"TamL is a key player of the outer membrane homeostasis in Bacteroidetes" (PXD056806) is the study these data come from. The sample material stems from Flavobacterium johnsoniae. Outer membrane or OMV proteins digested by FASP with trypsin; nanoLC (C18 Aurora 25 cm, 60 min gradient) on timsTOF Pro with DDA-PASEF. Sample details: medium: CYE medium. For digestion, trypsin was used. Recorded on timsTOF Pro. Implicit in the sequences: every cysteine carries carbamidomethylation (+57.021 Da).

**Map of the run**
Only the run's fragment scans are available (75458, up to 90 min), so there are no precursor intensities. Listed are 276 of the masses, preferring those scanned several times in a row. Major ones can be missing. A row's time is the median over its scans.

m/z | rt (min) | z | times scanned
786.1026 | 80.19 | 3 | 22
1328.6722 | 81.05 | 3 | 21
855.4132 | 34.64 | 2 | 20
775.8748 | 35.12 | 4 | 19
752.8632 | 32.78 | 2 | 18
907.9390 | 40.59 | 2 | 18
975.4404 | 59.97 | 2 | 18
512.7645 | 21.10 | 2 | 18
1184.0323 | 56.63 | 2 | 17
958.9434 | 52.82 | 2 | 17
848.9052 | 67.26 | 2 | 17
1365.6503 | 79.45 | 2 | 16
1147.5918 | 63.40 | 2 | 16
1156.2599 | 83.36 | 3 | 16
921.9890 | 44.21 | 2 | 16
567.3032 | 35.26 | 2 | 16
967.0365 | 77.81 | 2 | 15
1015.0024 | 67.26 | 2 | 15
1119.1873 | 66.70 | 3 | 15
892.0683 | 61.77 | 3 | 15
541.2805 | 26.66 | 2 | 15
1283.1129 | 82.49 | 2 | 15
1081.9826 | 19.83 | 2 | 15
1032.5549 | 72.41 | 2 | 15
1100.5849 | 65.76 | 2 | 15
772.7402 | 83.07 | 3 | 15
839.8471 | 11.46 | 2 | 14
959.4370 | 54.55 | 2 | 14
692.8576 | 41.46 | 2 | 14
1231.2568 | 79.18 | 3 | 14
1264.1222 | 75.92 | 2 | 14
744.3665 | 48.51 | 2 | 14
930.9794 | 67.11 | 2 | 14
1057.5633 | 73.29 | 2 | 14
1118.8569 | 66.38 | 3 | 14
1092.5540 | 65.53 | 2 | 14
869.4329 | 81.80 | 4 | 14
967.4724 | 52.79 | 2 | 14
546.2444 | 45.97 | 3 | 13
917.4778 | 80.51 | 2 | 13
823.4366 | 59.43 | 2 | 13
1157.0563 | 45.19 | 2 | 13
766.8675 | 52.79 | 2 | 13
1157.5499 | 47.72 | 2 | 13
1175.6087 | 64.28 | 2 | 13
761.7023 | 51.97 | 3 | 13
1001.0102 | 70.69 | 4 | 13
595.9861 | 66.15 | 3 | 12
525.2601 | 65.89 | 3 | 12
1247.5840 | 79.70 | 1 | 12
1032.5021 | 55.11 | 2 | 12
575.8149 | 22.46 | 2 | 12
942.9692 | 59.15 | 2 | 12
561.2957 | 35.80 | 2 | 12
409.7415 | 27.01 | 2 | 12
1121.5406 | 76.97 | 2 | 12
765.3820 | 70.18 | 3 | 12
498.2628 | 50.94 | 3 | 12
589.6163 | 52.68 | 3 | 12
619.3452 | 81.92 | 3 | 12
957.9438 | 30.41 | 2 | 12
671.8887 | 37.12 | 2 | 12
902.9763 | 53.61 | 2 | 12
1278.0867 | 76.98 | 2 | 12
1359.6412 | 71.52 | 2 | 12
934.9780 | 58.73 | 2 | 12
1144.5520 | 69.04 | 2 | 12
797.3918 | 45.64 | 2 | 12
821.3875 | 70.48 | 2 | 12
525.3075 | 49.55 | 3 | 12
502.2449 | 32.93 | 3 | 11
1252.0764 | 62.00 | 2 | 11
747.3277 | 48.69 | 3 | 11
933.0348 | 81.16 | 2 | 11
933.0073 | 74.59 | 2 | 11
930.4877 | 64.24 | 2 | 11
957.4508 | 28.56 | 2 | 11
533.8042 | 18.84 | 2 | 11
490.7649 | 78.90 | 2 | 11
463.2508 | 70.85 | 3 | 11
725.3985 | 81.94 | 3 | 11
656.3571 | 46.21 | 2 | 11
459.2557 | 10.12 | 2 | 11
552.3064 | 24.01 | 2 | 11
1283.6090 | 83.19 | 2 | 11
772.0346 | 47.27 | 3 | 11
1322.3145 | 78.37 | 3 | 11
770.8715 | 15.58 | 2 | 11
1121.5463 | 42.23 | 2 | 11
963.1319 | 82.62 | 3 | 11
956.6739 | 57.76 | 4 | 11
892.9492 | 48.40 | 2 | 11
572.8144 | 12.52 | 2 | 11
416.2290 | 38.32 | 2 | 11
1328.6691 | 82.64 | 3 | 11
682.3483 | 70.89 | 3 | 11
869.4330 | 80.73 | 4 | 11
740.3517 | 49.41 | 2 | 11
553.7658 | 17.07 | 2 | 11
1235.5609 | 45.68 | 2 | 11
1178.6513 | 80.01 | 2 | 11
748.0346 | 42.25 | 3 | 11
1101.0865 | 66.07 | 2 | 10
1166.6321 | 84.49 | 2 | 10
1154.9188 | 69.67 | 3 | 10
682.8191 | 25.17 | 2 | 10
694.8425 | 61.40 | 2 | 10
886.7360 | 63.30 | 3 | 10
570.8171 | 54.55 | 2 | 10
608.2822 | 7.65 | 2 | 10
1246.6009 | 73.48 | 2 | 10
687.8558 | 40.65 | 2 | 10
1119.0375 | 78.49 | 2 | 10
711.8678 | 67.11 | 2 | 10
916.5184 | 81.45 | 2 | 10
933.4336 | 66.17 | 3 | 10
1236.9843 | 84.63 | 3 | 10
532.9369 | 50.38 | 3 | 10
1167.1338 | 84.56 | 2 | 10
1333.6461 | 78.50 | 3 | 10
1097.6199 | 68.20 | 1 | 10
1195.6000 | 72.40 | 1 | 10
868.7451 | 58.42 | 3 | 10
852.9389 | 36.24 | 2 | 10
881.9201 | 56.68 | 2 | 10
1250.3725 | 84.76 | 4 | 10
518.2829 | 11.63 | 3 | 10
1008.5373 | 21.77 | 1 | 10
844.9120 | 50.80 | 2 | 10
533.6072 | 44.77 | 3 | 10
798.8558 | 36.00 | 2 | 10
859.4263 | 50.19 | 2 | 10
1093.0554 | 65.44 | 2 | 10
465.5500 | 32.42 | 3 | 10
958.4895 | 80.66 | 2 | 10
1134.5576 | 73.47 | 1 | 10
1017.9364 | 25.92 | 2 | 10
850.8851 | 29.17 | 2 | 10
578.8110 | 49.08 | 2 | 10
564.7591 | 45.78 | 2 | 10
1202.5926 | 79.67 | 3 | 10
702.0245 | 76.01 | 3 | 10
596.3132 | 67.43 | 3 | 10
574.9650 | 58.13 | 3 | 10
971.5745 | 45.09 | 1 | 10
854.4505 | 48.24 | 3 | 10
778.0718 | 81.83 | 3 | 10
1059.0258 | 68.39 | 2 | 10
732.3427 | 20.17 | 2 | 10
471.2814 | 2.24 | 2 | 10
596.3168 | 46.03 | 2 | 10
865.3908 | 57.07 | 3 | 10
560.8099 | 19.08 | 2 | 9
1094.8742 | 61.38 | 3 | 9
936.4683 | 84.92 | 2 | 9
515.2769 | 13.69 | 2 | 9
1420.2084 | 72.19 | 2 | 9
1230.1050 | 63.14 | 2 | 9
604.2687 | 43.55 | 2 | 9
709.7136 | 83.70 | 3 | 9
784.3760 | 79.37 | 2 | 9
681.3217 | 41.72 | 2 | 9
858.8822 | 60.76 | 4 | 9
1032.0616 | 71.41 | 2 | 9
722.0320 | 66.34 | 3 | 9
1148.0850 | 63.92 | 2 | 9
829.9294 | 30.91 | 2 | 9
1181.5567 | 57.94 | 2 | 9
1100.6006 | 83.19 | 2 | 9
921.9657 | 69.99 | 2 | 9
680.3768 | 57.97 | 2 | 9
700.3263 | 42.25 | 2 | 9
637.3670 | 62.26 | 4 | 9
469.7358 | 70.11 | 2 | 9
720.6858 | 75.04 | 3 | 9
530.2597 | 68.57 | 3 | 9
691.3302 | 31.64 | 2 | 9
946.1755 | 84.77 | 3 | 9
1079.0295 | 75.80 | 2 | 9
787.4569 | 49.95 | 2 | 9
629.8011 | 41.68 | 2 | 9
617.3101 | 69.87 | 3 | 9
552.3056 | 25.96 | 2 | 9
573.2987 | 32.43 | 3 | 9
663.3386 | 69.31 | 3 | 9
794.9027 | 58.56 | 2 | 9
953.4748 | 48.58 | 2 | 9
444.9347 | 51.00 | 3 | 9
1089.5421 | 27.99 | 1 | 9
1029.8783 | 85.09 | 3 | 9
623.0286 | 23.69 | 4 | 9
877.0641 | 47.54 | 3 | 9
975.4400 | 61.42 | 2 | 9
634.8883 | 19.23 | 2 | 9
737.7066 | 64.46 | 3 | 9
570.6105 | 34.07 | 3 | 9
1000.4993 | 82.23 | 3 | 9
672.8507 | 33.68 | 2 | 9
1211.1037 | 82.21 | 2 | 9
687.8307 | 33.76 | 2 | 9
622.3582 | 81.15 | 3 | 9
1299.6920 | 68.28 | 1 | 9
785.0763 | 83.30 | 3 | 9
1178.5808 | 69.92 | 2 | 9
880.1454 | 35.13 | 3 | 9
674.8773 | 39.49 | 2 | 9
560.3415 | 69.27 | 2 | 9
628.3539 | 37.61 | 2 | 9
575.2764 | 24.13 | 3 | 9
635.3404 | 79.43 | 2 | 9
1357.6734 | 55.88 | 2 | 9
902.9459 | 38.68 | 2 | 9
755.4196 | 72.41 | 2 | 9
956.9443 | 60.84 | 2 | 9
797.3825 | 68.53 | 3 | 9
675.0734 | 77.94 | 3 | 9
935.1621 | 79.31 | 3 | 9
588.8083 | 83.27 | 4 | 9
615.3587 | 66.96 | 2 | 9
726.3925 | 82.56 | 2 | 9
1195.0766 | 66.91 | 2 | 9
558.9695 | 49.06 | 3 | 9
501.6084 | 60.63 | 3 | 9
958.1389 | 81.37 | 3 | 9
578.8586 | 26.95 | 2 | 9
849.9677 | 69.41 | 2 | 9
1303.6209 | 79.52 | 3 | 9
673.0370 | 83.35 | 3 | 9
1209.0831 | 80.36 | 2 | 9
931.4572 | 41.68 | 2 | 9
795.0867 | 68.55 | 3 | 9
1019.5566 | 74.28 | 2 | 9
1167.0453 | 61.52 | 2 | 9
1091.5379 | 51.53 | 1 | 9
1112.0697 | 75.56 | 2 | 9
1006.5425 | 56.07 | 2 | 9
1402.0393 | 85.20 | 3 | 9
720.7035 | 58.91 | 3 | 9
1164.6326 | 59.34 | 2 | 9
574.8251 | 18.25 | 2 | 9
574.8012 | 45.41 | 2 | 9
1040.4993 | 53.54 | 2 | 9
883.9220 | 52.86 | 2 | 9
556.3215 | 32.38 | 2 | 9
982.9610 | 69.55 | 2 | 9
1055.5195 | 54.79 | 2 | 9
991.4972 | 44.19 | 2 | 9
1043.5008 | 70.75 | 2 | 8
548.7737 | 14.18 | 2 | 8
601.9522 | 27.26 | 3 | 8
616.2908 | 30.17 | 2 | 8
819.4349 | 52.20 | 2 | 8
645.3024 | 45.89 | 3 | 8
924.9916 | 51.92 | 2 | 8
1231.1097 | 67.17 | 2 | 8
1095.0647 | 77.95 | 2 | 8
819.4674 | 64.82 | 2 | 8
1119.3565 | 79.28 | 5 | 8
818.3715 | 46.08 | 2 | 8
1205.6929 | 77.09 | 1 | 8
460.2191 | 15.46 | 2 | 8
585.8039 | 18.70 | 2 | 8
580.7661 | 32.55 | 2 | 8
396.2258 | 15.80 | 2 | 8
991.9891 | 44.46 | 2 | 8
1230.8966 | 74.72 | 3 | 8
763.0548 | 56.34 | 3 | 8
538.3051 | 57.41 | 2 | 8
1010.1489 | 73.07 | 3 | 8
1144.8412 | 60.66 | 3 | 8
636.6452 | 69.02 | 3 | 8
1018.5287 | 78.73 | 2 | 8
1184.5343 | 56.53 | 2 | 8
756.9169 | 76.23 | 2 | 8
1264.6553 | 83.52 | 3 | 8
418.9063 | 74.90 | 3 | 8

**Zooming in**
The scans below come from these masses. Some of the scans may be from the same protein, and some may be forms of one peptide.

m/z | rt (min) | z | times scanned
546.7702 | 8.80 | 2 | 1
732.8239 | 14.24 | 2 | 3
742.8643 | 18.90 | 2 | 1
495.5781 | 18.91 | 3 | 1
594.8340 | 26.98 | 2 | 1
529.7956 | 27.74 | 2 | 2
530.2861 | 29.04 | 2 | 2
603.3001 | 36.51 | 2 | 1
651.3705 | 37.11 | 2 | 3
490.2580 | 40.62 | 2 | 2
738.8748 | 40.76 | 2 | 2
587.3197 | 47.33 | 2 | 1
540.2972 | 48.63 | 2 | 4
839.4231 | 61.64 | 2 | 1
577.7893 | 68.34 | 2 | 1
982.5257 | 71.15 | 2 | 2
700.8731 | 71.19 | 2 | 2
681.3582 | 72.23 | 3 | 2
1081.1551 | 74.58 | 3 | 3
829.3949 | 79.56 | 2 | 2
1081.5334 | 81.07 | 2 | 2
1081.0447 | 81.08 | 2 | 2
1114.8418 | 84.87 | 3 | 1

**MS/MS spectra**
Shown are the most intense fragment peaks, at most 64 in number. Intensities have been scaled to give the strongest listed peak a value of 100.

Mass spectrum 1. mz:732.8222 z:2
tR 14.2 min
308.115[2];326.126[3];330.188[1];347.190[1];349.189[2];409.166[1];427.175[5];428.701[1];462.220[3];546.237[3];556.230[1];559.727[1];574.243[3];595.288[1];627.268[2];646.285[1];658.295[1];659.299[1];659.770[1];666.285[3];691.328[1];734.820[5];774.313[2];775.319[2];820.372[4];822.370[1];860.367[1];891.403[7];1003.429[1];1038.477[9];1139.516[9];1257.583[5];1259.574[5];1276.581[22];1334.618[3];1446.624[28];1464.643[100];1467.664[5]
Call: MGHTFAETQDEAK, 0.99
Peaks accounted for:
308.115[2] = b3-H2O;326.126[3] = b3;330.188[1] = ?;347.190[1] = y3;349.189[2] = ?;409.166[1] = b4-H2O;427.175[5] = b4;428.701[1] = ?;462.220[3] = y4;546.237[3] = ?;556.230[1] = b5-H2O;559.727[1] = b10²⁺;574.243[3] = b5;595.288[1] = ?;627.268[2] = b6-H2O;646.285[1] = ?;658.295[1] = y12-H2O²⁺;659.299[1] = ?;659.770[1] = b12²⁺;666.285[3] = ?;691.328[1] = y6;734.820[5] = ?;774.313[2] = b7;775.319[2] = ?;820.372[4] = y7;822.370[1] = ?;860.367[1] = ?;891.403[7] = y8;1003.429[1] = b9;1038.477[9] = y9;1139.516[9] = y10;1257.583[5] = ?;1259.574[5] = ?;1276.581[22] = y11;1334.618[3] = ?;1446.624[28] = ?;1464.643[100] = prec;1467.664[5] = ?

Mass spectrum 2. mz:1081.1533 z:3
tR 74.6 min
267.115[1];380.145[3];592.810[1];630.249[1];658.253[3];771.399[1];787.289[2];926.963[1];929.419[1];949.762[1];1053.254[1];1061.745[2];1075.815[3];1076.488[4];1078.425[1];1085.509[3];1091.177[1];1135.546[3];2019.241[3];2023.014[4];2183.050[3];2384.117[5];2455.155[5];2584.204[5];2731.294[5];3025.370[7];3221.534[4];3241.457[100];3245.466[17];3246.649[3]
Call: SEYMFEANSCGILSAIHEQSADINQGVDR, 0.90
Peaks accounted for:
267.115[1] = ?;380.145[3] = b3;592.810[1] = ?;630.249[1] = ?;658.253[3] = b5;771.399[1] = ?;787.289[2] = b6;926.963[1] = y17²⁺;929.419[1] = ?;949.762[1] = ?;1053.254[1] = ?;1061.745[2] = ?;1075.815[3] = ?;1076.488[4] = ?;1078.425[1] = ?;1085.509[3] = ?;1091.177[1] = ?;1135.546[3] = y21²⁺;2019.241[3] = ?;2023.014[4] = y19;2183.050[3] = y20;2384.117[5] = y22;2455.155[5] = y23;2584.204[5] = y24;2731.294[5] = y25;3025.370[7] = y27;3221.534[4] = ?;3241.457[100] = prec;3245.466[17] = ?;3246.649[3] = ?

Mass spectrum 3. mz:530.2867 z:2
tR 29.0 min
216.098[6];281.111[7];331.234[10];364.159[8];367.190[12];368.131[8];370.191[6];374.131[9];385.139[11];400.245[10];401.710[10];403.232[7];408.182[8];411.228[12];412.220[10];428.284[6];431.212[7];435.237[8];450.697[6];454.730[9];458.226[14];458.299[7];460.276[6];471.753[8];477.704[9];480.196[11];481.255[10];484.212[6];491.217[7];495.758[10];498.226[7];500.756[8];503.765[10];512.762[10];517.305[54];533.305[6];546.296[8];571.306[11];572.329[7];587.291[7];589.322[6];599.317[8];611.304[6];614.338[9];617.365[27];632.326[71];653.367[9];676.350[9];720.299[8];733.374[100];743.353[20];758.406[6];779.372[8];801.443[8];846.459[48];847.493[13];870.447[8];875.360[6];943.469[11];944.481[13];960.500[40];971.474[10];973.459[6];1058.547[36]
Call: VNLTN(+0.98)GEIAK, 0.99
Peaks accounted for:
216.098[6] = ?;281.111[7] = ?;331.234[10] = y3;364.159[8] = ?;367.190[12] = y7²⁺;368.131[8] = ?;370.191[6] = ?;374.131[9] = ?;385.139[11] = ?;400.245[10] = ?;401.710[10] = ?;403.232[7] = ?;408.182[8] = ?;411.228[12] = b4-NH3;412.220[10] = ?;428.284[6] = ?;431.212[7] = ?;435.237[8] = ?;450.697[6] = ?;454.730[9] = ?;458.226[14] = ?;458.299[7] = ?;460.276[6] = y4;471.753[8] = y9-H2O²⁺;477.704[9] = ?;480.196[11] = ?;481.255[10] = ?;484.212[6] = ?;491.217[7] = ?;495.758[10] = ?;498.226[7] = ?;500.756[8] = ?;503.765[10] = ?;512.762[10] = ?;517.305[54] = ?;533.305[6] = ?;546.296[8] = ?;571.306[11] = ?;572.329[7] = ?;587.291[7] = ?;589.322[6] = ?;599.317[8] = ?;611.304[6] = ?;614.338[9] = ?;617.365[27] = ?;632.326[71] = y6;653.367[9] = ?;676.350[9] = ?;720.299[8] = ?;733.374[100] = y7;743.353[20] = ?;758.406[6] = ?;779.372[8] = ?;801.443[8] = ?;846.459[48] = y8;847.493[13] = ?;870.447[8] = ?;875.360[6] = ?;943.469[11] = y9-NH3;944.481[13] = ?;960.500[40] = y9;971.474[10] = ?;973.459[6] = ?;1058.547[36] = ?

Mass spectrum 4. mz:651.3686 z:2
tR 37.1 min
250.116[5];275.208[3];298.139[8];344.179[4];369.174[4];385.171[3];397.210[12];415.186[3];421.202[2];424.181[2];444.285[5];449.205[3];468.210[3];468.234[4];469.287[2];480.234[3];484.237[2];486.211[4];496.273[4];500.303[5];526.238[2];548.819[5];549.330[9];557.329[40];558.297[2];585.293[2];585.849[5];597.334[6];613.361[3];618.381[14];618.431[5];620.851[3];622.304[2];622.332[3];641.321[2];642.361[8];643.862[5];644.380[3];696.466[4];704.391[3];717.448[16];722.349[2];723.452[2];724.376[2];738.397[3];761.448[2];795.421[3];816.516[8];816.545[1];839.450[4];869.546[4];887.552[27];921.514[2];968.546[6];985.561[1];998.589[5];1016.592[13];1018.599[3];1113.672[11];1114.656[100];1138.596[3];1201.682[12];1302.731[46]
Call: TSPEAVVELTKK, 0.99
Peaks accounted for:
250.116[5] = ?;275.208[3] = y2;298.139[8] = internal-PEA;344.179[4] = internal-ELT;369.174[4] = ?;385.171[3] = internal-SPEA;397.210[12] = internal-PEAV;415.186[3] = b4;421.202[2] = ?;424.181[2] = ?;444.285[5] = y8²⁺;449.205[3] = ?;468.210[3] = b5-H2O;468.234[4] = ?;469.287[2] = ?;480.234[3] = ?;484.237[2] = ?;486.211[4] = b5;496.273[4] = internal-PEAVV;500.303[5] = ?;526.238[2] = ?;548.819[5] = y10-NH3²⁺;549.330[9] = ?;557.329[40] = y10²⁺;558.297[2] = ?;585.293[2] = b6;585.849[5] = ?;597.334[6] = ?;613.361[3] = ?;618.381[14] = y5;618.431[5] = ?;620.851[3] = ?;622.304[2] = ?;622.332[3] = ?;641.321[2] = ?;642.361[8] = prec-H2O²⁺;643.862[5] = ?;644.380[3] = ?;696.466[4] = ?;704.391[3] = ?;717.448[16] = y6;722.349[2] = ?;723.452[2] = ?;724.376[2] = ?;738.397[3] = ?;761.448[2] = ?;795.421[3] = ?;816.516[8] = y7;816.545[1] = ?;839.450[4] = ?;869.546[4] = y8-H2O;887.552[27] = y8;921.514[2] = ?;968.546[6] = ?;985.561[1] = ?;998.589[5] = y9-H2O;1016.592[13] = y9;1018.599[3] = ?;1113.672[11] = y10;1114.656[100] = ?;1138.596[3] = b11-NH3;1201.682[12] = ?;1302.731[46] = ?

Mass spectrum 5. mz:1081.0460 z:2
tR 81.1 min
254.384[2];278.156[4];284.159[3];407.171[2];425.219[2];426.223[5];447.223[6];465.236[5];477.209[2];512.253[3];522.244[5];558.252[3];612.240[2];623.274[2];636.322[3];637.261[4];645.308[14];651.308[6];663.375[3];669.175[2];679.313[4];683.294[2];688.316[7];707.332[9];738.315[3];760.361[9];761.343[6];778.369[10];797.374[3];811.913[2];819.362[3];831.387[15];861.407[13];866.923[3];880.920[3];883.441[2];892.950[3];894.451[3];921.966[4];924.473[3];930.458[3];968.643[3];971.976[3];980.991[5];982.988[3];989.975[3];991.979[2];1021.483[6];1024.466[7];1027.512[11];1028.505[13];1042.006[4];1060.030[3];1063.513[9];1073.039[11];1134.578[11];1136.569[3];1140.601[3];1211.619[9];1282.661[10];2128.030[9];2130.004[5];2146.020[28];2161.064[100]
Call: SLTYGQGATAALPVWGYFMK, 0.99
Peaks accounted for:
254.384[2] = ?;278.156[4] = y2;284.159[3] = b3-H2O;407.171[2] = internal-WGY;425.219[2] = y3;426.223[5] = ?;447.223[6] = b4-H2O;465.236[5] = b4;477.209[2] = ?;512.253[3] = ?;522.244[5] = ?;558.252[3] = ?;612.240[2] = ?;623.274[2] = ?;636.322[3] = ?;637.261[4] = ?;645.308[14] = y5;651.308[6] = ?;663.375[3] = ?;669.175[2] = ?;679.313[4] = ?;683.294[2] = ?;688.316[7] = ?;707.332[9] = b7;738.315[3] = ?;760.361[9] = b8-H2O;761.343[6] = b8-NH3;778.369[10] = b8;797.374[3] = ?;811.913[2] = y15-NH3²⁺;819.362[3] = ?;831.387[15] = y6;861.407[13] = b9-H2O;866.923[3] = ?;880.920[3] = ?;883.441[2] = ?;892.950[3] = ?;894.451[3] = ?;921.966[4] = y17-NH3²⁺;924.473[3] = ?;930.458[3] = y7;968.643[3] = ?;971.976[3] = y18-H2O²⁺;980.991[5] = y18²⁺;982.988[3] = ?;989.975[3] = ?;991.979[2] = ?;1021.483[6] = b11;1024.466[7] = ?;1027.512[11] = y8;1028.505[13] = y19-H2O²⁺;1042.006[4] = ?;1060.030[3] = ?;1063.513[9] = ?;1073.039[11] = ?;1134.578[11] = b12;1136.569[3] = ?;1140.601[3] = y9;1211.619[9] = y10;1282.661[10] = y11;2128.030[9] = ?;2130.004[5] = ?;2146.020[28] = ?;2161.064[100] = ?

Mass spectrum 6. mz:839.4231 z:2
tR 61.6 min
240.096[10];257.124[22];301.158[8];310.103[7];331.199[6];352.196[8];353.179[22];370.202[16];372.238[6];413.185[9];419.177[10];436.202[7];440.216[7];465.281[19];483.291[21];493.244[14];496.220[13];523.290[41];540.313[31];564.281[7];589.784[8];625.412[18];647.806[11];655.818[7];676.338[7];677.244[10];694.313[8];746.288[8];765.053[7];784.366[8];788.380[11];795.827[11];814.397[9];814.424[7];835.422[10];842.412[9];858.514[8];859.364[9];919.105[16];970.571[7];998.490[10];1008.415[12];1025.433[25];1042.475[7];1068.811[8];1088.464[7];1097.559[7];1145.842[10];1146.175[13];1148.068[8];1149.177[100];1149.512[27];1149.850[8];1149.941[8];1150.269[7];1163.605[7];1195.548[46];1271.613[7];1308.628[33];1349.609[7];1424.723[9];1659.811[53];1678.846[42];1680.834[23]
Call: QQIIGLSEMNAQMSK, 0.99
Peaks accounted for:
240.096[10] = b2-NH3;257.124[22] = b2;301.158[8] = ?;310.103[7] = ?;331.199[6] = ?;352.196[8] = b3-H2O;353.179[22] = b3-NH3;370.202[16] = b3;372.238[6] = ?;413.185[9] = ?;419.177[10] = ?;436.202[7] = ?;440.216[7] = ?;465.281[19] = b4-H2O;483.291[21] = b4;493.244[14] = y4;496.220[13] = ?;523.290[41] = b5-NH3;540.313[31] = b5;564.281[7] = y5;589.784[8] = ?;625.412[18] = ?;647.806[11] = ?;655.818[7] = ?;676.338[7] = ?;677.244[10] = ?;694.313[8] = ?;746.288[8] = ?;765.053[7] = ?;784.366[8] = ?;788.380[11] = ?;795.827[11] = ?;814.397[9] = ?;814.424[7] = ?;835.422[10] = ?;842.412[9] = ?;858.514[8] = ?;859.364[9] = ?;919.105[16] = ?;970.571[7] = ?;998.490[10] = ?;1008.415[12] = y9-NH3;1025.433[25] = y9;1042.475[7] = ?;1068.811[8] = ?;1088.464[7] = ?;1097.559[7] = ?;1145.842[10] = ?;1146.175[13] = ?;1148.068[8] = ?;1149.177[100] = ?;1149.512[27] = ?;1149.850[8] = ?;1149.941[8] = ?;1150.269[7] = ?;1163.605[7] = ?;1195.548[46] = y11;1271.613[7] = ?;1308.628[33] = y12;1349.609[7] = ?;1424.723[9] = ?;1659.811[53] = ?;1678.846[42] = ?;1680.834[23] = ?

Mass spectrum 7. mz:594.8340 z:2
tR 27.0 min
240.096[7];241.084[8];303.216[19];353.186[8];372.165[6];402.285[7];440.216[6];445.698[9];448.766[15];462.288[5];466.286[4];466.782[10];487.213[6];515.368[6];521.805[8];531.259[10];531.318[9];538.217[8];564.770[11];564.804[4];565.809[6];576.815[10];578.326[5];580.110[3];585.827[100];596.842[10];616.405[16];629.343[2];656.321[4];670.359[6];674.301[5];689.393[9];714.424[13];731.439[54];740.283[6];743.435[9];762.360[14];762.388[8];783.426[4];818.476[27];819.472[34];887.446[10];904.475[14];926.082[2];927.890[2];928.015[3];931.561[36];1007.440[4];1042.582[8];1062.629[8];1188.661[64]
Call: EQLSDTLVKR, 0.99
Peaks accounted for:
240.096[7] = b2-H2O;241.084[8] = b2-NH3;303.216[19] = y2;353.186[8] = b3-H2O;372.165[6] = ?;402.285[7] = y3;440.216[6] = b4-H2O;445.698[9] = ?;448.766[15] = ?;462.288[5] = ?;466.286[4] = y8²⁺;466.782[10] = ?;487.213[6] = ?;515.368[6] = y4;521.805[8] = y9-NH3²⁺;531.259[10] = ?;531.318[9] = ?;538.217[8] = ?;564.770[11] = ?;564.804[4] = ?;565.809[6] = ?;576.815[10] = ?;578.326[5] = ?;580.110[3] = ?;585.827[100] = prec-H2O²⁺;596.842[10] = ?;616.405[16] = ?;629.343[2] = ?;656.321[4] = ?;670.359[6] = ?;674.301[5] = b6;689.393[9] = ?;714.424[13] = y6-NH3;731.439[54] = y6;740.283[6] = ?;743.435[9] = ?;762.360[14] = ?;762.388[8] = ?;783.426[4] = ?;818.476[27] = y7;819.472[34] = ?;887.446[10] = ?;904.475[14] = ?;926.082[2] = ?;927.890[2] = ?;928.015[3] = ?;931.561[36] = y8;1007.440[4] = ?;1042.582[8] = y9-NH3;1062.629[8] = ?;1188.661[64] = prec

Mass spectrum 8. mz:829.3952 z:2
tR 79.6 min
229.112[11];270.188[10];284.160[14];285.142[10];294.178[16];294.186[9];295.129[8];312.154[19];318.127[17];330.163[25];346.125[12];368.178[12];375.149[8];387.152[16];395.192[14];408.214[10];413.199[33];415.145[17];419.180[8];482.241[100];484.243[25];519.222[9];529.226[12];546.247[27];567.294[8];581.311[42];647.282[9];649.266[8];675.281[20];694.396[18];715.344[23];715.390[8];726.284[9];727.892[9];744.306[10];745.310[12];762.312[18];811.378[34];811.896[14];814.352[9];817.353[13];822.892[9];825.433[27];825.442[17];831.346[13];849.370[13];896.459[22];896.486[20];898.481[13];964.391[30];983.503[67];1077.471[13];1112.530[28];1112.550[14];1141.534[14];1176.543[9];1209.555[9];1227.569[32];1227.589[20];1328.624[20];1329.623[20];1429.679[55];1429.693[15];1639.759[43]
Call: DLTTDESAMLVGMFK, 0.99
Peaks accounted for:
229.112[11] = ?;270.188[10] = ?;284.160[14] = ?;285.142[10] = ?;294.178[16] = y2;294.186[9] = ?;295.129[8] = ?;312.154[19] = b3-H2O;318.127[17] = internal-TTD;330.163[25] = b3;346.125[12] = internal-TDE;368.178[12] = ?;375.149[8] = ?;387.152[16] = ?;395.192[14] = ?;408.214[10] = ?;413.199[33] = b4-H2O;415.145[17] = ?;419.180[8] = ?;482.241[100] = y4;484.243[25] = ?;519.222[9] = ?;529.226[12] = ?;546.247[27] = b5;567.294[8] = ?;581.311[42] = y5;647.282[9] = ?;649.266[8] = ?;675.281[20] = b6;694.396[18] = y6;715.344[23] = y13²⁺;715.390[8] = ?;726.284[9] = ?;727.892[9] = ?;744.306[10] = b7-H2O;745.310[12] = ?;762.312[18] = b7;811.378[34] = ?;811.896[14] = ?;814.352[9] = ?;817.353[13] = ?;822.892[9] = ?;825.433[27] = y7;825.442[17] = ?;831.346[13] = ?;849.370[13] = ?;896.459[22] = ?;896.486[20] = y8;898.481[13] = ?;964.391[30] = b9;983.503[67] = y9;1077.471[13] = b10;1112.530[28] = ?;1112.550[14] = y10;1141.534[14] = ?;1176.543[9] = b11;1209.555[9] = y11-H2O;1227.569[32] = y11;1227.589[20] = ?;1328.624[20] = y12;1329.623[20] = y12+i;1429.679[55] = y13;1429.693[15] = ?;1639.759[43] = ?

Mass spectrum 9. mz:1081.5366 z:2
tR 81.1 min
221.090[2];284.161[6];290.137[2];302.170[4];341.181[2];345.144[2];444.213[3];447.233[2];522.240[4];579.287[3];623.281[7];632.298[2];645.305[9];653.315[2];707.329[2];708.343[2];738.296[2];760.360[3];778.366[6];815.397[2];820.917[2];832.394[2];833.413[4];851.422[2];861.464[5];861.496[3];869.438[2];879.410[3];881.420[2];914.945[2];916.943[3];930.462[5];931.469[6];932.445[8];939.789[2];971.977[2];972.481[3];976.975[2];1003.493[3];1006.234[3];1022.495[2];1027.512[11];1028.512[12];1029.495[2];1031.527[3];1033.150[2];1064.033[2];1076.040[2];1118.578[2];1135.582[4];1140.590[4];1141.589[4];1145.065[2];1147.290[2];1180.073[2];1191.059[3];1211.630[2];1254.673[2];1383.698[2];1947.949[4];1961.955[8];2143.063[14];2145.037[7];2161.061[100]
Call: SLTYGQGATAALPVWGYFMK via the M+1 peak, 0.35 / SLTYGQ(+0.98)GATAALPVWGYFMK, 0.05
Peaks accounted for (top candidate):
221.090[2] = ?;284.161[6] = b3-H2O;290.137[2] = ?;302.170[4] = b3;341.181[2] = ?;345.144[2] = ?;444.213[3] = ?;447.233[2] = b4-H2O;522.240[4] = ?;579.287[3] = ?;623.281[7] = ?;632.298[2] = b6-H2O;645.305[9] = y5;653.315[2] = ?;707.329[2] = b7;708.343[2] = ?;738.296[2] = ?;760.360[3] = b8-H2O;778.366[6] = b8;815.397[2] = ?;820.917[2] = ?;832.394[2] = ?;833.413[4] = ?;851.422[2] = a9;861.464[5] = ?;861.496[3] = ?;869.438[2] = ?;879.410[3] = b9;881.420[2] = ?;914.945[2] = ?;916.943[3] = ?;930.462[5] = y7;931.469[6] = y7+i;932.445[8] = b10-H2O;939.789[2] = ?;971.977[2] = y18-H2O²⁺;972.481[3] = y18-NH3²⁺;976.975[2] = ?;1003.493[3] = b11-H2O;1006.234[3] = ?;1022.495[2] = ?;1027.512[11] = y8;1028.512[12] = y19-H2O²⁺;1029.495[2] = ?;1031.527[3] = ?;1033.150[2] = ?;1064.033[2] = ?;1076.040[2] = ?;1118.578[2] = ?;1135.582[4] = ?;1140.590[4] = y9;1141.589[4] = y9+i;1145.065[2] = ?;1147.290[2] = ?;1180.073[2] = ?;1191.059[3] = ?;1211.630[2] = y10;1254.673[2] = ?;1383.698[2] = y12;1947.949[4] = ?;1961.955[8] = ?;2143.063[14] = ?;2145.037[7] = ?;2161.061[100] = prec

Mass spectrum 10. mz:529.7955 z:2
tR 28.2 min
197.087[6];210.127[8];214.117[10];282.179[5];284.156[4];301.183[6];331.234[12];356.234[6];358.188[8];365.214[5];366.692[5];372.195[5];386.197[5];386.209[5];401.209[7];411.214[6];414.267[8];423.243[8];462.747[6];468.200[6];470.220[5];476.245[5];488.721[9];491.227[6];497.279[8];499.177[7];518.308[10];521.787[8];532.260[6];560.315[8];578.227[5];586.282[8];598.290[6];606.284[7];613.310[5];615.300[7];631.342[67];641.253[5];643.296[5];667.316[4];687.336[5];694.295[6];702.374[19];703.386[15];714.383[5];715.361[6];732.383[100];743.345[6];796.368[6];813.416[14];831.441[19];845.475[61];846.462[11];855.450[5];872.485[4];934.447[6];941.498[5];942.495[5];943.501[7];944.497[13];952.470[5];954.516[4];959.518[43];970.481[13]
Relative to scan 3, the neutral mass is about 0.98 Da lighter. Shared peaks include scan 3's y3. Moved by the same mass, divided by the ion's charge: scan 3's y6 to 631.342, y7 to 732.383, y7²⁺ to 366.692, y8 to 845.475, y9 to 959.518.
Call: VNLTNGEIAK, 0.99
Peaks accounted for:
197.087[6] = ?;210.127[8] = ?;214.117[10] = b2;282.179[5] = ?;284.156[4] = ?;301.183[6] = ?;331.234[12] = y3;356.234[6] = ?;358.188[8] = y7-NH3²⁺;365.214[5] = ?;366.692[5] = y7²⁺;372.195[5] = ?;386.197[5] = ?;386.209[5] = ?;401.209[7] = ?;411.214[6] = ?;414.267[8] = ?;423.243[8] = y8²⁺;462.747[6] = ?;468.200[6] = ?;470.220[5] = ?;476.245[5] = ?;488.721[9] = ?;491.227[6] = ?;497.279[8] = ?;499.177[7] = ?;518.308[10] = ?;521.787[8] = ?;532.260[6] = ?;560.315[8] = ?;578.227[5] = ?;586.282[8] = ?;598.290[6] = ?;606.284[7] = ?;613.310[5] = ?;615.300[7] = ?;631.342[67] = y6;641.253[5] = ?;643.296[5] = ?;667.316[4] = ?;687.336[5] = ?;694.295[6] = ?;702.374[19] = ?;703.386[15] = ?;714.383[5] = y7-H2O;715.361[6] = y7-NH3;732.383[100] = y7;743.345[6] = ?;796.368[6] = ?;813.416[14] = ?;831.441[19] = ?;845.475[61] = y8;846.462[11] = ?;855.450[5] = ?;872.485[4] = ?;934.447[6] = ?;941.498[5] = y9-H2O;942.495[5] = y9-NH3;943.501[7] = ?;944.497[13] = ?;952.470[5] = ?;954.516[4] = ?;959.518[43] = y9;970.481[13] = ?

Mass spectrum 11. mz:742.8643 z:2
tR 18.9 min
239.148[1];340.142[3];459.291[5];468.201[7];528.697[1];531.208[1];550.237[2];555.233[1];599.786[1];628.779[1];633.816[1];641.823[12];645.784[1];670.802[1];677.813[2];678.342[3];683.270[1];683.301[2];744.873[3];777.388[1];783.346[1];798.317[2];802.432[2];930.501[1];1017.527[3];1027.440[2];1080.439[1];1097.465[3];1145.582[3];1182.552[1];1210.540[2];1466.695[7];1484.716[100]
Call: MAHQSQDLDAIQK, 0.99
Peaks accounted for:
239.148[1] = ?;340.142[3] = b3;459.291[5] = y4;468.201[7] = b4;528.697[1] = ?;531.208[1] = ?;550.237[2] = ?;555.233[1] = b5;599.786[1] = ?;628.779[1] = ?;633.816[1] = ?;641.823[12] = y11²⁺;645.784[1] = ?;670.802[1] = ?;677.813[2] = ?;678.342[3] = ?;683.270[1] = ?;683.301[2] = b6;744.873[3] = ?;777.388[1] = ?;783.346[1] = ?;798.317[2] = b7;802.432[2] = y7;930.501[1] = y8;1017.527[3] = y9;1027.440[2] = ?;1080.439[1] = b10-NH3;1097.465[3] = b10;1145.582[3] = y10;1182.552[1] = a11;1210.540[2] = b11;1466.695[7] = ?;1484.716[100] = prec

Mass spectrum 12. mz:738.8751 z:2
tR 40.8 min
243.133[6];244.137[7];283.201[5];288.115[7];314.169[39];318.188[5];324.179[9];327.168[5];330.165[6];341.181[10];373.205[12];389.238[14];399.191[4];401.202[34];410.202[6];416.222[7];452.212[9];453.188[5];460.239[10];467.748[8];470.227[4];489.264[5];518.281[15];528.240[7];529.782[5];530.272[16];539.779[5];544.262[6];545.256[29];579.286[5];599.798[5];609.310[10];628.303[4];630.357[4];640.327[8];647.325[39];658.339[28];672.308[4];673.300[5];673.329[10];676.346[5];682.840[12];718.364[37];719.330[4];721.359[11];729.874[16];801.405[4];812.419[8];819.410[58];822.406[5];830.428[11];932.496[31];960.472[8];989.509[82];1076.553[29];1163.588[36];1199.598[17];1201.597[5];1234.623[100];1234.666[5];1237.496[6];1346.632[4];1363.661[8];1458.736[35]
Call: IEASSGLTAEEIEK, 0.99
Peaks accounted for:
243.133[6] = b2;244.137[7] = ?;283.201[5] = ?;288.115[7] = ?;314.169[39] = b3;318.188[5] = ?;324.179[9] = ?;327.168[5] = ?;330.165[6] = ?;341.181[10] = ?;373.205[12] = a4;389.238[14] = y3;399.191[4] = ?;401.202[34] = b4;410.202[6] = y7²⁺;416.222[7] = ?;452.212[9] = ?;453.188[5] = ?;460.239[10] = ?;467.748[8] = ?;470.227[4] = b5-H2O;489.264[5] = ?;518.281[15] = y4;528.240[7] = ?;529.782[5] = ?;530.272[16] = y10-NH3²⁺;539.779[5] = ?;544.262[6] = ?;545.256[29] = b6;579.286[5] = ?;599.798[5] = ?;609.310[10] = ?;628.303[4] = ?;630.357[4] = ?;640.327[8] = b7-H2O;647.325[39] = y5;658.339[28] = b7;672.308[4] = ?;673.300[5] = ?;673.329[10] = y13-H2O²⁺;676.346[5] = ?;682.840[12] = ?;718.364[37] = y6;719.330[4] = ?;721.359[11] = ?;729.874[16] = prec-H2O²⁺;801.405[4] = y7-H2O;812.419[8] = b9-H2O;819.410[58] = y7;822.406[5] = ?;830.428[11] = b9;932.496[31] = y8;960.472[8] = ?;989.509[82] = y9;1076.553[29] = y10;1163.588[36] = y11;1199.598[17] = ?;1201.597[5] = b12;1234.623[100] = y12;1234.666[5] = ?;1237.496[6] = ?;1346.632[4] = y13-NH3;1363.661[8] = y13;1458.736[35] = ?

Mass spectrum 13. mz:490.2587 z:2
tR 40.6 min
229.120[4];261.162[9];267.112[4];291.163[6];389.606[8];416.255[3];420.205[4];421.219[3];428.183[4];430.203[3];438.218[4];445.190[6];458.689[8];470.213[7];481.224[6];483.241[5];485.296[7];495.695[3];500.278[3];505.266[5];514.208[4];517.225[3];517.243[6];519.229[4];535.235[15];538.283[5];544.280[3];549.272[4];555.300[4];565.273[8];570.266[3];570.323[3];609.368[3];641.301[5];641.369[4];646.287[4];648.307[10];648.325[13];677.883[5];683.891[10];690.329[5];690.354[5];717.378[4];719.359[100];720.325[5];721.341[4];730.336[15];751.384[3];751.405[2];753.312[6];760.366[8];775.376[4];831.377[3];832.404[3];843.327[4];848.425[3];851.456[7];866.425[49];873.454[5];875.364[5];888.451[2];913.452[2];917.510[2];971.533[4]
Call: IFAIDESGK, 0.80 / IFALDESGK, 0.15
Peaks accounted for (top candidate):
229.120[4] = internal-ID;261.162[9] = b2;267.112[4] = ?;291.163[6] = y3;389.606[8] = ?;416.255[3] = ?;420.205[4] = y4;421.219[3] = ?;428.183[4] = ?;430.203[3] = ?;438.218[4] = ?;445.190[6] = internal-IDES;458.689[8] = ?;470.213[7] = ?;481.224[6] = ?;483.241[5] = ?;485.296[7] = ?;495.695[3] = ?;500.278[3] = ?;505.266[5] = ?;514.208[4] = ?;517.225[3] = y5-H2O;517.243[6] = ?;519.229[4] = ?;535.235[15] = y5;538.283[5] = ?;544.280[3] = ?;549.272[4] = ?;555.300[4] = ?;565.273[8] = ?;570.266[3] = ?;570.323[3] = ?;609.368[3] = ?;641.301[5] = ?;641.369[4] = ?;646.287[4] = ?;648.307[10] = ?;648.325[13] = y6;677.883[5] = ?;683.891[10] = ?;690.329[5] = ?;690.354[5] = ?;717.378[4] = ?;719.359[100] = y7;720.325[5] = ?;721.341[4] = ?;730.336[15] = ?;751.384[3] = ?;751.405[2] = ?;753.312[6] = ?;760.366[8] = ?;775.376[4] = ?;831.377[3] = ?;832.404[3] = ?;843.327[4] = ?;848.425[3] = y8-H2O;851.456[7] = ?;866.425[49] = y8;873.454[5] = ?;875.364[5] = ?;888.451[2] = ?;913.452[2] = ?;917.510[2] = ?;971.533[4] = ?

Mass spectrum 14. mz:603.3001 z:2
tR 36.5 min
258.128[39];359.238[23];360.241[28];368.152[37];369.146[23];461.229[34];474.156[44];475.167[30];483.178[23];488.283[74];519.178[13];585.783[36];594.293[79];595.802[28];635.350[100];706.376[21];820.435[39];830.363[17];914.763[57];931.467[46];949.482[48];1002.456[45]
Call: QQENAFEIAR, 0.99
Peaks accounted for:
258.128[39] = ?;359.238[23] = y3;360.241[28] = ?;368.152[37] = b3-H2O;369.146[23] = b3-NH3;461.229[34] = ?;474.156[44] = ?;475.167[30] = ?;483.178[23] = b4-NH3;488.283[74] = y4;519.178[13] = ?;585.783[36] = ?;594.293[79] = prec-H2O²⁺;595.802[28] = ?;635.350[100] = y5;706.376[21] = y6;820.435[39] = y7;830.363[17] = ?;914.763[57] = ?;931.467[46] = y8-H2O;949.482[48] = y8;1002.456[45] = ?

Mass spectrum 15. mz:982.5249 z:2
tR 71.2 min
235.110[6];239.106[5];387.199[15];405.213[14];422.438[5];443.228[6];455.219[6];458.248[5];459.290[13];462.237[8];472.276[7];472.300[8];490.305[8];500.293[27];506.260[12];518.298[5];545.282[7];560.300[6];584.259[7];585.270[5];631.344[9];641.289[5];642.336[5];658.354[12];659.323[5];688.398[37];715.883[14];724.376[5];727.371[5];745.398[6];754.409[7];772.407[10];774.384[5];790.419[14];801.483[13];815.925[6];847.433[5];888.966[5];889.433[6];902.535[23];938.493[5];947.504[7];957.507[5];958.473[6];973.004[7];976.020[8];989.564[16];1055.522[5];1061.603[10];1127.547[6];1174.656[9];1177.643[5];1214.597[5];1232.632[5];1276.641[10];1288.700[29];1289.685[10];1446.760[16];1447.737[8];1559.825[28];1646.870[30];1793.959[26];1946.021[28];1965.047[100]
Call: AVFSLGTNGGASTLTQQLAK, 0.99
Peaks accounted for:
235.110[6] = internal-FS;239.106[5] = ?;387.199[15] = b4-H2O;405.213[14] = b4;422.438[5] = ?;443.228[6] = ?;455.219[6] = ?;458.248[5] = ?;459.290[13] = y4;462.237[8] = ?;472.276[7] = ?;472.300[8] = ?;490.305[8] = a5;500.293[27] = b5-H2O;506.260[12] = ?;518.298[5] = b5;545.282[7] = ?;560.300[6] = ?;584.259[7] = ?;585.270[5] = ?;631.344[9] = ?;641.289[5] = ?;642.336[5] = ?;658.354[12] = b7-H2O;659.323[5] = ?;688.398[37] = y6;715.883[14] = ?;724.376[5] = ?;727.371[5] = ?;745.398[6] = ?;754.409[7] = ?;772.407[10] = b8-H2O;774.384[5] = ?;790.419[14] = b8;801.483[13] = y7;815.925[6] = ?;847.433[5] = b9;888.966[5] = y18-NH3²⁺;889.433[6] = ?;902.535[23] = y8;938.493[5] = y19-NH3²⁺;947.504[7] = ?;957.507[5] = ?;958.473[6] = b11-NH3;973.004[7] = ?;976.020[8] = ?;989.564[16] = y9;1055.522[5] = ?;1061.603[10] = ?;1127.547[6] = ?;1174.656[9] = y12;1177.643[5] = ?;1214.597[5] = ?;1232.632[5] = ?;1276.641[10] = b14;1288.700[29] = y13;1289.685[10] = ?;1446.760[16] = y15;1447.737[8] = ?;1559.825[28] = y16;1646.870[30] = y17;1793.959[26] = y18;1946.021[28] = ?;1965.047[100] = ?

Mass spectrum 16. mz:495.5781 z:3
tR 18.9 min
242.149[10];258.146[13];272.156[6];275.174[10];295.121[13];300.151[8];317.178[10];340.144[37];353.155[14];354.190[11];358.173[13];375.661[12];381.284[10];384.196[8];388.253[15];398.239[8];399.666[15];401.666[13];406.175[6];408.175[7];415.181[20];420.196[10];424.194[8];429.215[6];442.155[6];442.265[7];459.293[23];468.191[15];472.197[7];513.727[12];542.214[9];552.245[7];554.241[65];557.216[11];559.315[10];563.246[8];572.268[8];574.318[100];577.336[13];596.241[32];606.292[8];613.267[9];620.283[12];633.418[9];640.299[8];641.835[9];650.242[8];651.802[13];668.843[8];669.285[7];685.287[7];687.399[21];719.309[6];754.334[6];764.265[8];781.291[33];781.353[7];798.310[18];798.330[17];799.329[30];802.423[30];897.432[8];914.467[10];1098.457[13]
The same neutral mass as scan 11, in a different charge state and at about the same time. Shared peaks include that scan's b3, b7, y4, y7 and y11²⁺.
Call: MAHQSQDLDAIQK, 0.99
Peaks accounted for:
242.149[10] = ?;258.146[13] = y2-NH3;272.156[6] = ?;275.174[10] = y2;295.121[13] = ?;300.151[8] = ?;317.178[10] = ?;340.144[37] = b3;353.155[14] = internal-HQS;354.190[11] = ?;358.173[13] = ?;375.661[12] = ?;381.284[10] = ?;384.196[8] = ?;388.253[15] = y3;398.239[8] = ?;399.666[15] = b7²⁺;401.666[13] = ?;406.175[6] = ?;408.175[7] = ?;415.181[20] = internal-DLDA;420.196[10] = ?;424.194[8] = internal-AHQS;429.215[6] = ?;442.155[6] = ?;442.265[7] = y4-NH3;459.293[23] = y4;468.191[15] = ?;472.197[7] = ?;513.727[12] = b9²⁺;542.214[9] = ?;552.245[7] = ?;554.241[65] = ?;557.216[11] = ?;559.315[10] = ?;563.246[8] = ?;572.268[8] = ?;574.318[100] = y5;577.336[13] = ?;596.241[32] = ?;606.292[8] = ?;613.267[9] = ?;620.283[12] = ?;633.418[9] = ?;640.299[8] = ?;641.835[9] = y11²⁺;650.242[8] = ?;651.802[13] = ?;668.843[8] = ?;669.285[7] = ?;685.287[7] = ?;687.399[21] = y6;719.309[6] = ?;754.334[6] = ?;764.265[8] = ?;781.291[33] = b7-NH3;781.353[7] = ?;798.310[18] = b7;798.330[17] = ?;799.329[30] = ?;802.423[30] = y7;897.432[8] = ?;914.467[10] = ?;1098.457[13] = ?

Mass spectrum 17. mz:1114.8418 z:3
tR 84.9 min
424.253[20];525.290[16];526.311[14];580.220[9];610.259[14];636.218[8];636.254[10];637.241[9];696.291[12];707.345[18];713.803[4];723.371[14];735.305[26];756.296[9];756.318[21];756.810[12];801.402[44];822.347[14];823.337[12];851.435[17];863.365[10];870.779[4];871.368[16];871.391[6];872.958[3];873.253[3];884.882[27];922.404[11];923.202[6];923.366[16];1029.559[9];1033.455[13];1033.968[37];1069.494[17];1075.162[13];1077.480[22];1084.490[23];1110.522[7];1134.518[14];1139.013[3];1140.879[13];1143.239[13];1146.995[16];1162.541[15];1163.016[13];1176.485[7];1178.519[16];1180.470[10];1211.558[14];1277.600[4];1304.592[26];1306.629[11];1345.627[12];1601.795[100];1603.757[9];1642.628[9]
Call: TGTTQNQSDGWFMGMVPNLVTGVWVGCEDR, 0.60
Peaks accounted for:
424.253[20] = internal-VPNL;525.290[16] = ?;526.311[14] = ?;580.220[9] = ?;610.259[14] = ?;636.218[8] = ?;636.254[10] = ?;637.241[9] = ?;696.291[12] = ?;707.345[18] = ?;713.803[4] = ?;723.371[14] = ?;735.305[26] = y6;756.296[9] = ?;756.318[21] = ?;756.810[12] = ?;801.402[44] = y14²⁺;822.347[14] = ?;823.337[12] = ?;851.435[17] = ?;863.365[10] = ?;870.779[4] = ?;871.368[16] = ?;871.391[6] = ?;872.958[3] = ?;873.253[3] = ?;884.882[27] = ?;922.404[11] = ?;923.202[6] = ?;923.366[16] = ?;1029.559[9] = ?;1033.455[13] = ?;1033.968[37] = ?;1069.494[17] = ?;1075.162[13] = ?;1077.480[22] = y9;1084.490[23] = ?;1110.522[7] = ?;1134.518[14] = ?;1139.013[3] = ?;1140.879[13] = ?;1143.239[13] = ?;1146.995[16] = ?;1162.541[15] = ?;1163.016[13] = ?;1176.485[7] = b11;1178.519[16] = y10;1180.470[10] = ?;1211.558[14] = ?;1277.600[4] = y11;1304.592[26] = ?;1306.629[11] = ?;1345.627[12] = ?;1601.795[100] = y14;1603.757[9] = ?;1642.628[9] = ?

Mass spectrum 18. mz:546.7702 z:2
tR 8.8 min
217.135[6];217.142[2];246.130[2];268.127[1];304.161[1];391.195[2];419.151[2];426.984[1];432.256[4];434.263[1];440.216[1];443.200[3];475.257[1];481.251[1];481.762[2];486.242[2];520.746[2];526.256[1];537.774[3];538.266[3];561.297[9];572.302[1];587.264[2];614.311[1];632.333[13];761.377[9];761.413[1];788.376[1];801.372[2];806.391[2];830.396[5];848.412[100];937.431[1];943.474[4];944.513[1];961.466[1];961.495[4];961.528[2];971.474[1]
Call: MISEAEKER, 0.99
Peaks accounted for:
217.135[6] = a2;217.142[2] = ?;246.130[2] = ?;268.127[1] = ?;304.161[1] = y2;391.195[2] = ?;419.151[2] = ?;426.984[1] = ?;432.256[4] = y3;434.263[1] = ?;440.216[1] = ?;443.200[3] = b4-H2O;475.257[1] = ?;481.251[1] = y8²⁺;481.762[2] = ?;486.242[2] = ?;520.746[2] = ?;526.256[1] = ?;537.774[3] = ?;538.266[3] = ?;561.297[9] = y4;572.302[1] = ?;587.264[2] = ?;614.311[1] = ?;632.333[13] = y5;761.377[9] = y6;761.413[1] = ?;788.376[1] = ?;801.372[2] = ?;806.391[2] = ?;830.396[5] = y7-H2O;848.412[100] = y7;937.431[1] = ?;943.474[4] = y8-H2O;944.513[1] = ?;961.466[1] = ?;961.495[4] = y8;961.528[2] = ?;971.474[1] = ?

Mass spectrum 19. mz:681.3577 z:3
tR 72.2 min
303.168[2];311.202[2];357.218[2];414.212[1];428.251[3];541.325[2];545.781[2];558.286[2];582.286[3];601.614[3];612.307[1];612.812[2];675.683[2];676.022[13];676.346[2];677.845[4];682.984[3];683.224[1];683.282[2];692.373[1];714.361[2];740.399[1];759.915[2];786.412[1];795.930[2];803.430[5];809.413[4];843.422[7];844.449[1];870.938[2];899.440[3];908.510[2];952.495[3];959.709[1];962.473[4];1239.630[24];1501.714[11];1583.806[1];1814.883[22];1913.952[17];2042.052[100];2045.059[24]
Call: KVEAIFDMRPYFIEQR, 0.99
Peaks accounted for:
303.168[2] = ?;311.202[2] = ?;357.218[2] = b3;414.212[1] = y3-H2O;428.251[3] = b4;541.325[2] = b5;545.781[2] = b9²⁺;558.286[2] = ?;582.286[3] = ?;601.614[3] = ?;612.307[1] = ?;612.812[2] = ?;675.683[2] = prec-NH3³⁺;676.022[13] = ?;676.346[2] = ?;677.845[4] = y10²⁺;682.984[3] = ?;683.224[1] = ?;683.282[2] = ?;692.373[1] = y5;714.361[2] = ?;740.399[1] = ?;759.915[2] = ?;786.412[1] = b7-NH3;795.930[2] = ?;803.430[5] = b7;809.413[4] = ?;843.422[7] = y13²⁺;844.449[1] = ?;870.938[2] = ?;899.440[3] = y14-NH3²⁺;908.510[2] = ?;952.495[3] = y7;959.709[1] = ?;962.473[4] = ?;1239.630[24] = y9;1501.714[11] = y11;1583.806[1] = ?;1814.883[22] = y14;1913.952[17] = y15;2042.052[100] = prec;2045.059[24] = ?

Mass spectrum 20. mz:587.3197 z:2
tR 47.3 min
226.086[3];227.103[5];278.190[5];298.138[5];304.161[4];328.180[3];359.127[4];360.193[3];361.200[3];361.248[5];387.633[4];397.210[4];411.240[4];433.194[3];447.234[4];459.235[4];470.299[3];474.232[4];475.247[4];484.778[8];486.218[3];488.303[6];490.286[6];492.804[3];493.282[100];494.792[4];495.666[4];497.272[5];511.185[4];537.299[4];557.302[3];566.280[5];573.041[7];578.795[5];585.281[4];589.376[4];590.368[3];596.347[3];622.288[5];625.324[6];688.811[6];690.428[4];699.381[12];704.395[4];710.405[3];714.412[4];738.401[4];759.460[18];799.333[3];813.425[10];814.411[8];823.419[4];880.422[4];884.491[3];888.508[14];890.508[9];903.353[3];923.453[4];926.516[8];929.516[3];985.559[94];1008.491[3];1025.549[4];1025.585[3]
Against scan 4, the neutral mass is about 128.10 Da lighter. Recurring here: scan 4's b5 and b6. Moved by the same mass, divided by the ion's charge: scan 4's y5 to 490.286 (y4 here), y8 to 759.460 (y7 here), y9 to 888.508 (y8 here), y10 to 985.559 (y9 here), y10²⁺ to 493.282 (y9²⁺ here).
Call: TSPEAVVELTK, 0.99
Peaks accounted for:
226.086[3] = ?;227.103[5] = internal-PE;278.190[5] = ?;298.138[5] = internal-PEA;304.161[4] = ?;328.180[3] = ?;359.127[4] = ?;360.193[3] = ?;361.200[3] = ?;361.248[5] = y3;387.633[4] = ?;397.210[4] = internal-PEAV;411.240[4] = ?;433.194[3] = ?;447.234[4] = ?;459.235[4] = ?;470.299[3] = ?;474.232[4] = ?;475.247[4] = ?;484.778[8] = y9-NH3²⁺;486.218[3] = b5;488.303[6] = ?;490.286[6] = y4;492.804[3] = ?;493.282[100] = y9²⁺;494.792[4] = ?;495.666[4] = ?;497.272[5] = ?;511.185[4] = ?;537.299[4] = ?;557.302[3] = ?;566.280[5] = ?;573.041[7] = ?;578.795[5] = ?;585.281[4] = b6;589.376[4] = ?;590.368[3] = ?;596.347[3] = ?;622.288[5] = ?;625.324[6] = ?;688.811[6] = ?;690.428[4] = ?;699.381[12] = ?;704.395[4] = ?;710.405[3] = ?;714.412[4] = ?;738.401[4] = ?;759.460[18] = y7;799.333[3] = ?;813.425[10] = ?;814.411[8] = ?;823.419[4] = ?;880.422[4] = ?;884.491[3] = ?;888.508[14] = y8;890.508[9] = ?;903.353[3] = ?;923.453[4] = ?;926.516[8] = ?;929.516[3] = ?;985.559[94] = y9;1008.491[3] = ?;1025.549[4] = ?;1025.585[3] = ?

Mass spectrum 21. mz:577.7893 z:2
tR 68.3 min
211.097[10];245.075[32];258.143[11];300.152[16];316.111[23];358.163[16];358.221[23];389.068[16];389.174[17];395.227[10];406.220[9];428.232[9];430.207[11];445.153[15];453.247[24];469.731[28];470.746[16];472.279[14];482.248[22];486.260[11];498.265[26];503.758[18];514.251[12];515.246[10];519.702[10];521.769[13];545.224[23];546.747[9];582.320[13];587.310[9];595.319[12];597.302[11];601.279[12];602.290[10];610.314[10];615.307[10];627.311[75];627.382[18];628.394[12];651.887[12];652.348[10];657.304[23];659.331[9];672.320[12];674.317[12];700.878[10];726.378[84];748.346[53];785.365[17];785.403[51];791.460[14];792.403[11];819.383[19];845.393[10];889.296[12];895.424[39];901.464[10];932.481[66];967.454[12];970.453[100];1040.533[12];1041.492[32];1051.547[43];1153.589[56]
Call: IADEVEKFFG, 0.99
Peaks accounted for:
211.097[10] = ?;245.075[32] = ?;258.143[11] = ?;300.152[16] = b3;316.111[23] = internal-ADE;358.163[16] = ?;358.221[23] = ?;389.068[16] = ?;389.174[17] = ?;395.227[10] = ?;406.220[9] = ?;428.232[9] = ?;430.207[11] = ?;445.153[15] = ?;453.247[24] = ?;469.731[28] = ?;470.746[16] = ?;472.279[14] = ?;482.248[22] = ?;486.260[11] = ?;498.265[26] = y4;503.758[18] = ?;514.251[12] = ?;515.246[10] = ?;519.702[10] = ?;521.769[13] = ?;545.224[23] = ?;546.747[9] = ?;582.320[13] = ?;587.310[9] = ?;595.319[12] = ?;597.302[11] = ?;601.279[12] = ?;602.290[10] = ?;610.314[10] = ?;615.307[10] = ?;627.311[75] = y5;627.382[18] = ?;628.394[12] = ?;651.887[12] = ?;652.348[10] = ?;657.304[23] = b6;659.331[9] = ?;672.320[12] = ?;674.317[12] = ?;700.878[10] = ?;726.378[84] = y6;748.346[53] = ?;785.365[17] = ?;785.403[51] = b7;791.460[14] = ?;792.403[11] = ?;819.383[19] = ?;845.393[10] = ?;889.296[12] = ?;895.424[39] = ?;901.464[10] = ?;932.481[66] = b8;967.454[12] = ?;970.453[100] = y8;1040.533[12] = ?;1041.492[32] = y9;1051.547[43] = ?;1153.589[56] = ?

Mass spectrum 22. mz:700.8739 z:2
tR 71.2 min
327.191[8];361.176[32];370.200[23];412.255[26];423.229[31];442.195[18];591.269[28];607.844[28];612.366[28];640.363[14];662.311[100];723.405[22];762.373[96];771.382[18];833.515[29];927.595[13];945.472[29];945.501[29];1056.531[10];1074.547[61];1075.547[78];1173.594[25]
Call: NLVEALVATEDAR, 0.99
Peaks accounted for:
327.191[8] = ?;361.176[32] = y3;370.200[23] = ?;412.255[26] = ?;423.229[31] = ?;442.195[18] = ?;591.269[28] = y5;607.844[28] = ?;612.366[28] = a6;640.363[14] = b6;662.311[100] = y6;723.405[22] = ?;762.373[96] = ?;771.382[18] = ?;833.515[29] = ?;927.595[13] = ?;945.472[29] = ?;945.501[29] = y9;1056.531[10] = y10-H2O;1074.547[61] = y10;1075.547[78] = y10+i;1173.594[25] = y11

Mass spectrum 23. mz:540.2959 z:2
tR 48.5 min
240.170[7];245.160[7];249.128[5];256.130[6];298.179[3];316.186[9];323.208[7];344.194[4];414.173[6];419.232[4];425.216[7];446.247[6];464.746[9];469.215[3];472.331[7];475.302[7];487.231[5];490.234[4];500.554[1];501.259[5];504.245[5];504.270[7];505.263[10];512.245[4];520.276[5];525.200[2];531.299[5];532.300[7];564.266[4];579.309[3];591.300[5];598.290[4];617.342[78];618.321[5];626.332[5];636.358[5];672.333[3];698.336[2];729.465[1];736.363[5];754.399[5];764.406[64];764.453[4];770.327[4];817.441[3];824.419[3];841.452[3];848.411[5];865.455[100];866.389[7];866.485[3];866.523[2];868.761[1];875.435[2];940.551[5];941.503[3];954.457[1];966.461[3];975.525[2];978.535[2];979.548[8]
Call: TLTFLNSQR, 0.99
Peaks accounted for:
240.170[7] = ?;245.160[7] = ?;249.128[5] = ?;256.130[6] = ?;298.179[3] = b3-H2O;316.186[9] = b3;323.208[7] = ?;344.194[4] = ?;414.173[6] = ?;419.232[4] = ?;425.216[7] = ?;446.247[6] = ?;464.746[9] = ?;469.215[3] = ?;472.331[7] = ?;475.302[7] = ?;487.231[5] = y4-NH3;490.234[4] = ?;500.554[1] = ?;501.259[5] = ?;504.245[5] = y4;504.270[7] = ?;505.263[10] = ?;512.245[4] = ?;520.276[5] = ?;525.200[2] = ?;531.299[5] = prec-H2O²⁺;532.300[7] = ?;564.266[4] = ?;579.309[3] = ?;591.300[5] = ?;598.290[4] = ?;617.342[78] = y5;618.321[5] = ?;626.332[5] = ?;636.358[5] = ?;672.333[3] = ?;698.336[2] = ?;729.465[1] = ?;736.363[5] = ?;754.399[5] = ?;764.406[64] = y6;764.453[4] = ?;770.327[4] = ?;817.441[3] = ?;824.419[3] = ?;841.452[3] = ?;848.411[5] = y7-NH3;865.455[100] = y7;866.389[7] = ?;866.485[3] = ?;866.523[2] = ?;868.761[1] = ?;875.435[2] = ?;940.551[5] = ?;941.503[3] = ?;954.457[1] = ?;966.461[3] = ?;975.525[2] = ?;978.535[2] = y8;979.548[8] = ?

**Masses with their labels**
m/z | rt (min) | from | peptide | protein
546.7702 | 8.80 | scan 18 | MISEAEKER | mrcA
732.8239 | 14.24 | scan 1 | MGHTFAETQDEAK | dnaK
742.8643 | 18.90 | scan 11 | MAHQSQDLDAIQK | dnaK
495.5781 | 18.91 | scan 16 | MAHQSQDLDAIQK | dnaK
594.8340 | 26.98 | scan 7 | EQLSDTLVKR | dnaK
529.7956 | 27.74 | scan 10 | VNLTNGEIAK | metK
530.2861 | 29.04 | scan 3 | VNLTN(+0.98)GEIAK | metK
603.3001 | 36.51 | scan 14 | QQENAFEIAR | DNA recombination protein RmuC (A5FNW9)
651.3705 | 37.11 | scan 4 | TSPEAVVELTKK | mrcA
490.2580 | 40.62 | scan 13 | IFAIDESGK (I or L uncertain) | 6-phosphogluconolactonase (A5FAR3)
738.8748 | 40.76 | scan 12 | IEASSGLTAEEIEK | dnaK
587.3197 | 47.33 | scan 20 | TSPEAVVELTK | mrcA
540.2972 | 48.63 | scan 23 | TLTFLNSQR | 6-phosphogluconolactonase (A5FAR3)
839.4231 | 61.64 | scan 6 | QQIIGLSEMNAQMSK | DNA recombination protein RmuC (A5FNW9)
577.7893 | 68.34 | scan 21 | IADEVEKFFG | dnaK
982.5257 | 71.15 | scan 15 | AVFSLGTNGGASTLTQQLAK | mrcA
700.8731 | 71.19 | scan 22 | NLVEALVATEDAR | mrcA
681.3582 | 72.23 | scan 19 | KVEAIFDMRPYFIEQR | metK
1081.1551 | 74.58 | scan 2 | SEYMFEANSCGILSAIHEQSADINQGVDR | metK
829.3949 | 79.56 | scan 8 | DLTTDESAMLVGMFK | mrcA
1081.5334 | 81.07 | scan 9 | SLTYGQGATAALPVWGYFMK via the M+1 peak (only a guess) | mrcA, if the peptide is right
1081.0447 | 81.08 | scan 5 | SLTYGQGATAALPVWGYFMK | mrcA
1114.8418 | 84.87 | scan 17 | TGTTQNQSDGWFMGMVPNLVTGVWVGCEDR (uncertain) | mrcA, if the peptide is right

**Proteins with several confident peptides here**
- Scans 1, 7, 11, 12, 16 and 21: 5 peptides of Chaperone protein DnaK (dnaK, A5FGL1). These scans cover residues 73-85, 300-309, 343-352, 495-508 and 568-580 of its 627 residues.
- Scans 2, 3, 10 and 19: 3 peptides of S-adenosylmethionine synthase (metK, A5FJU1). These scans cover residues 80-108 and 331-356 of its 416 residues.
- Scans 4, 5, 8, 15, 18, 20 and 22: 7 peptides of Penicillin-binding protein 1A (mrcA, Q8KRN9). These scans cover residues 92-104, 119-138, 206-220, 250-258, 537-548 and 700-719 of its 768 residues. Scans 9 and 17 may belong here too.
- Scans 6 and 14: 2 peptides of DNA recombination protein RmuC (Fjoh_0068, A5FNW9). These scans cover residues 176-190 and 368-377 of its 457 residues.
- Scans 13 and 23: 2 peptides of 6-phosphogluconolactonase (Fjoh_4700, A5FAR3). These scans cover residues 100-108 and 322-330 of its 374 residues.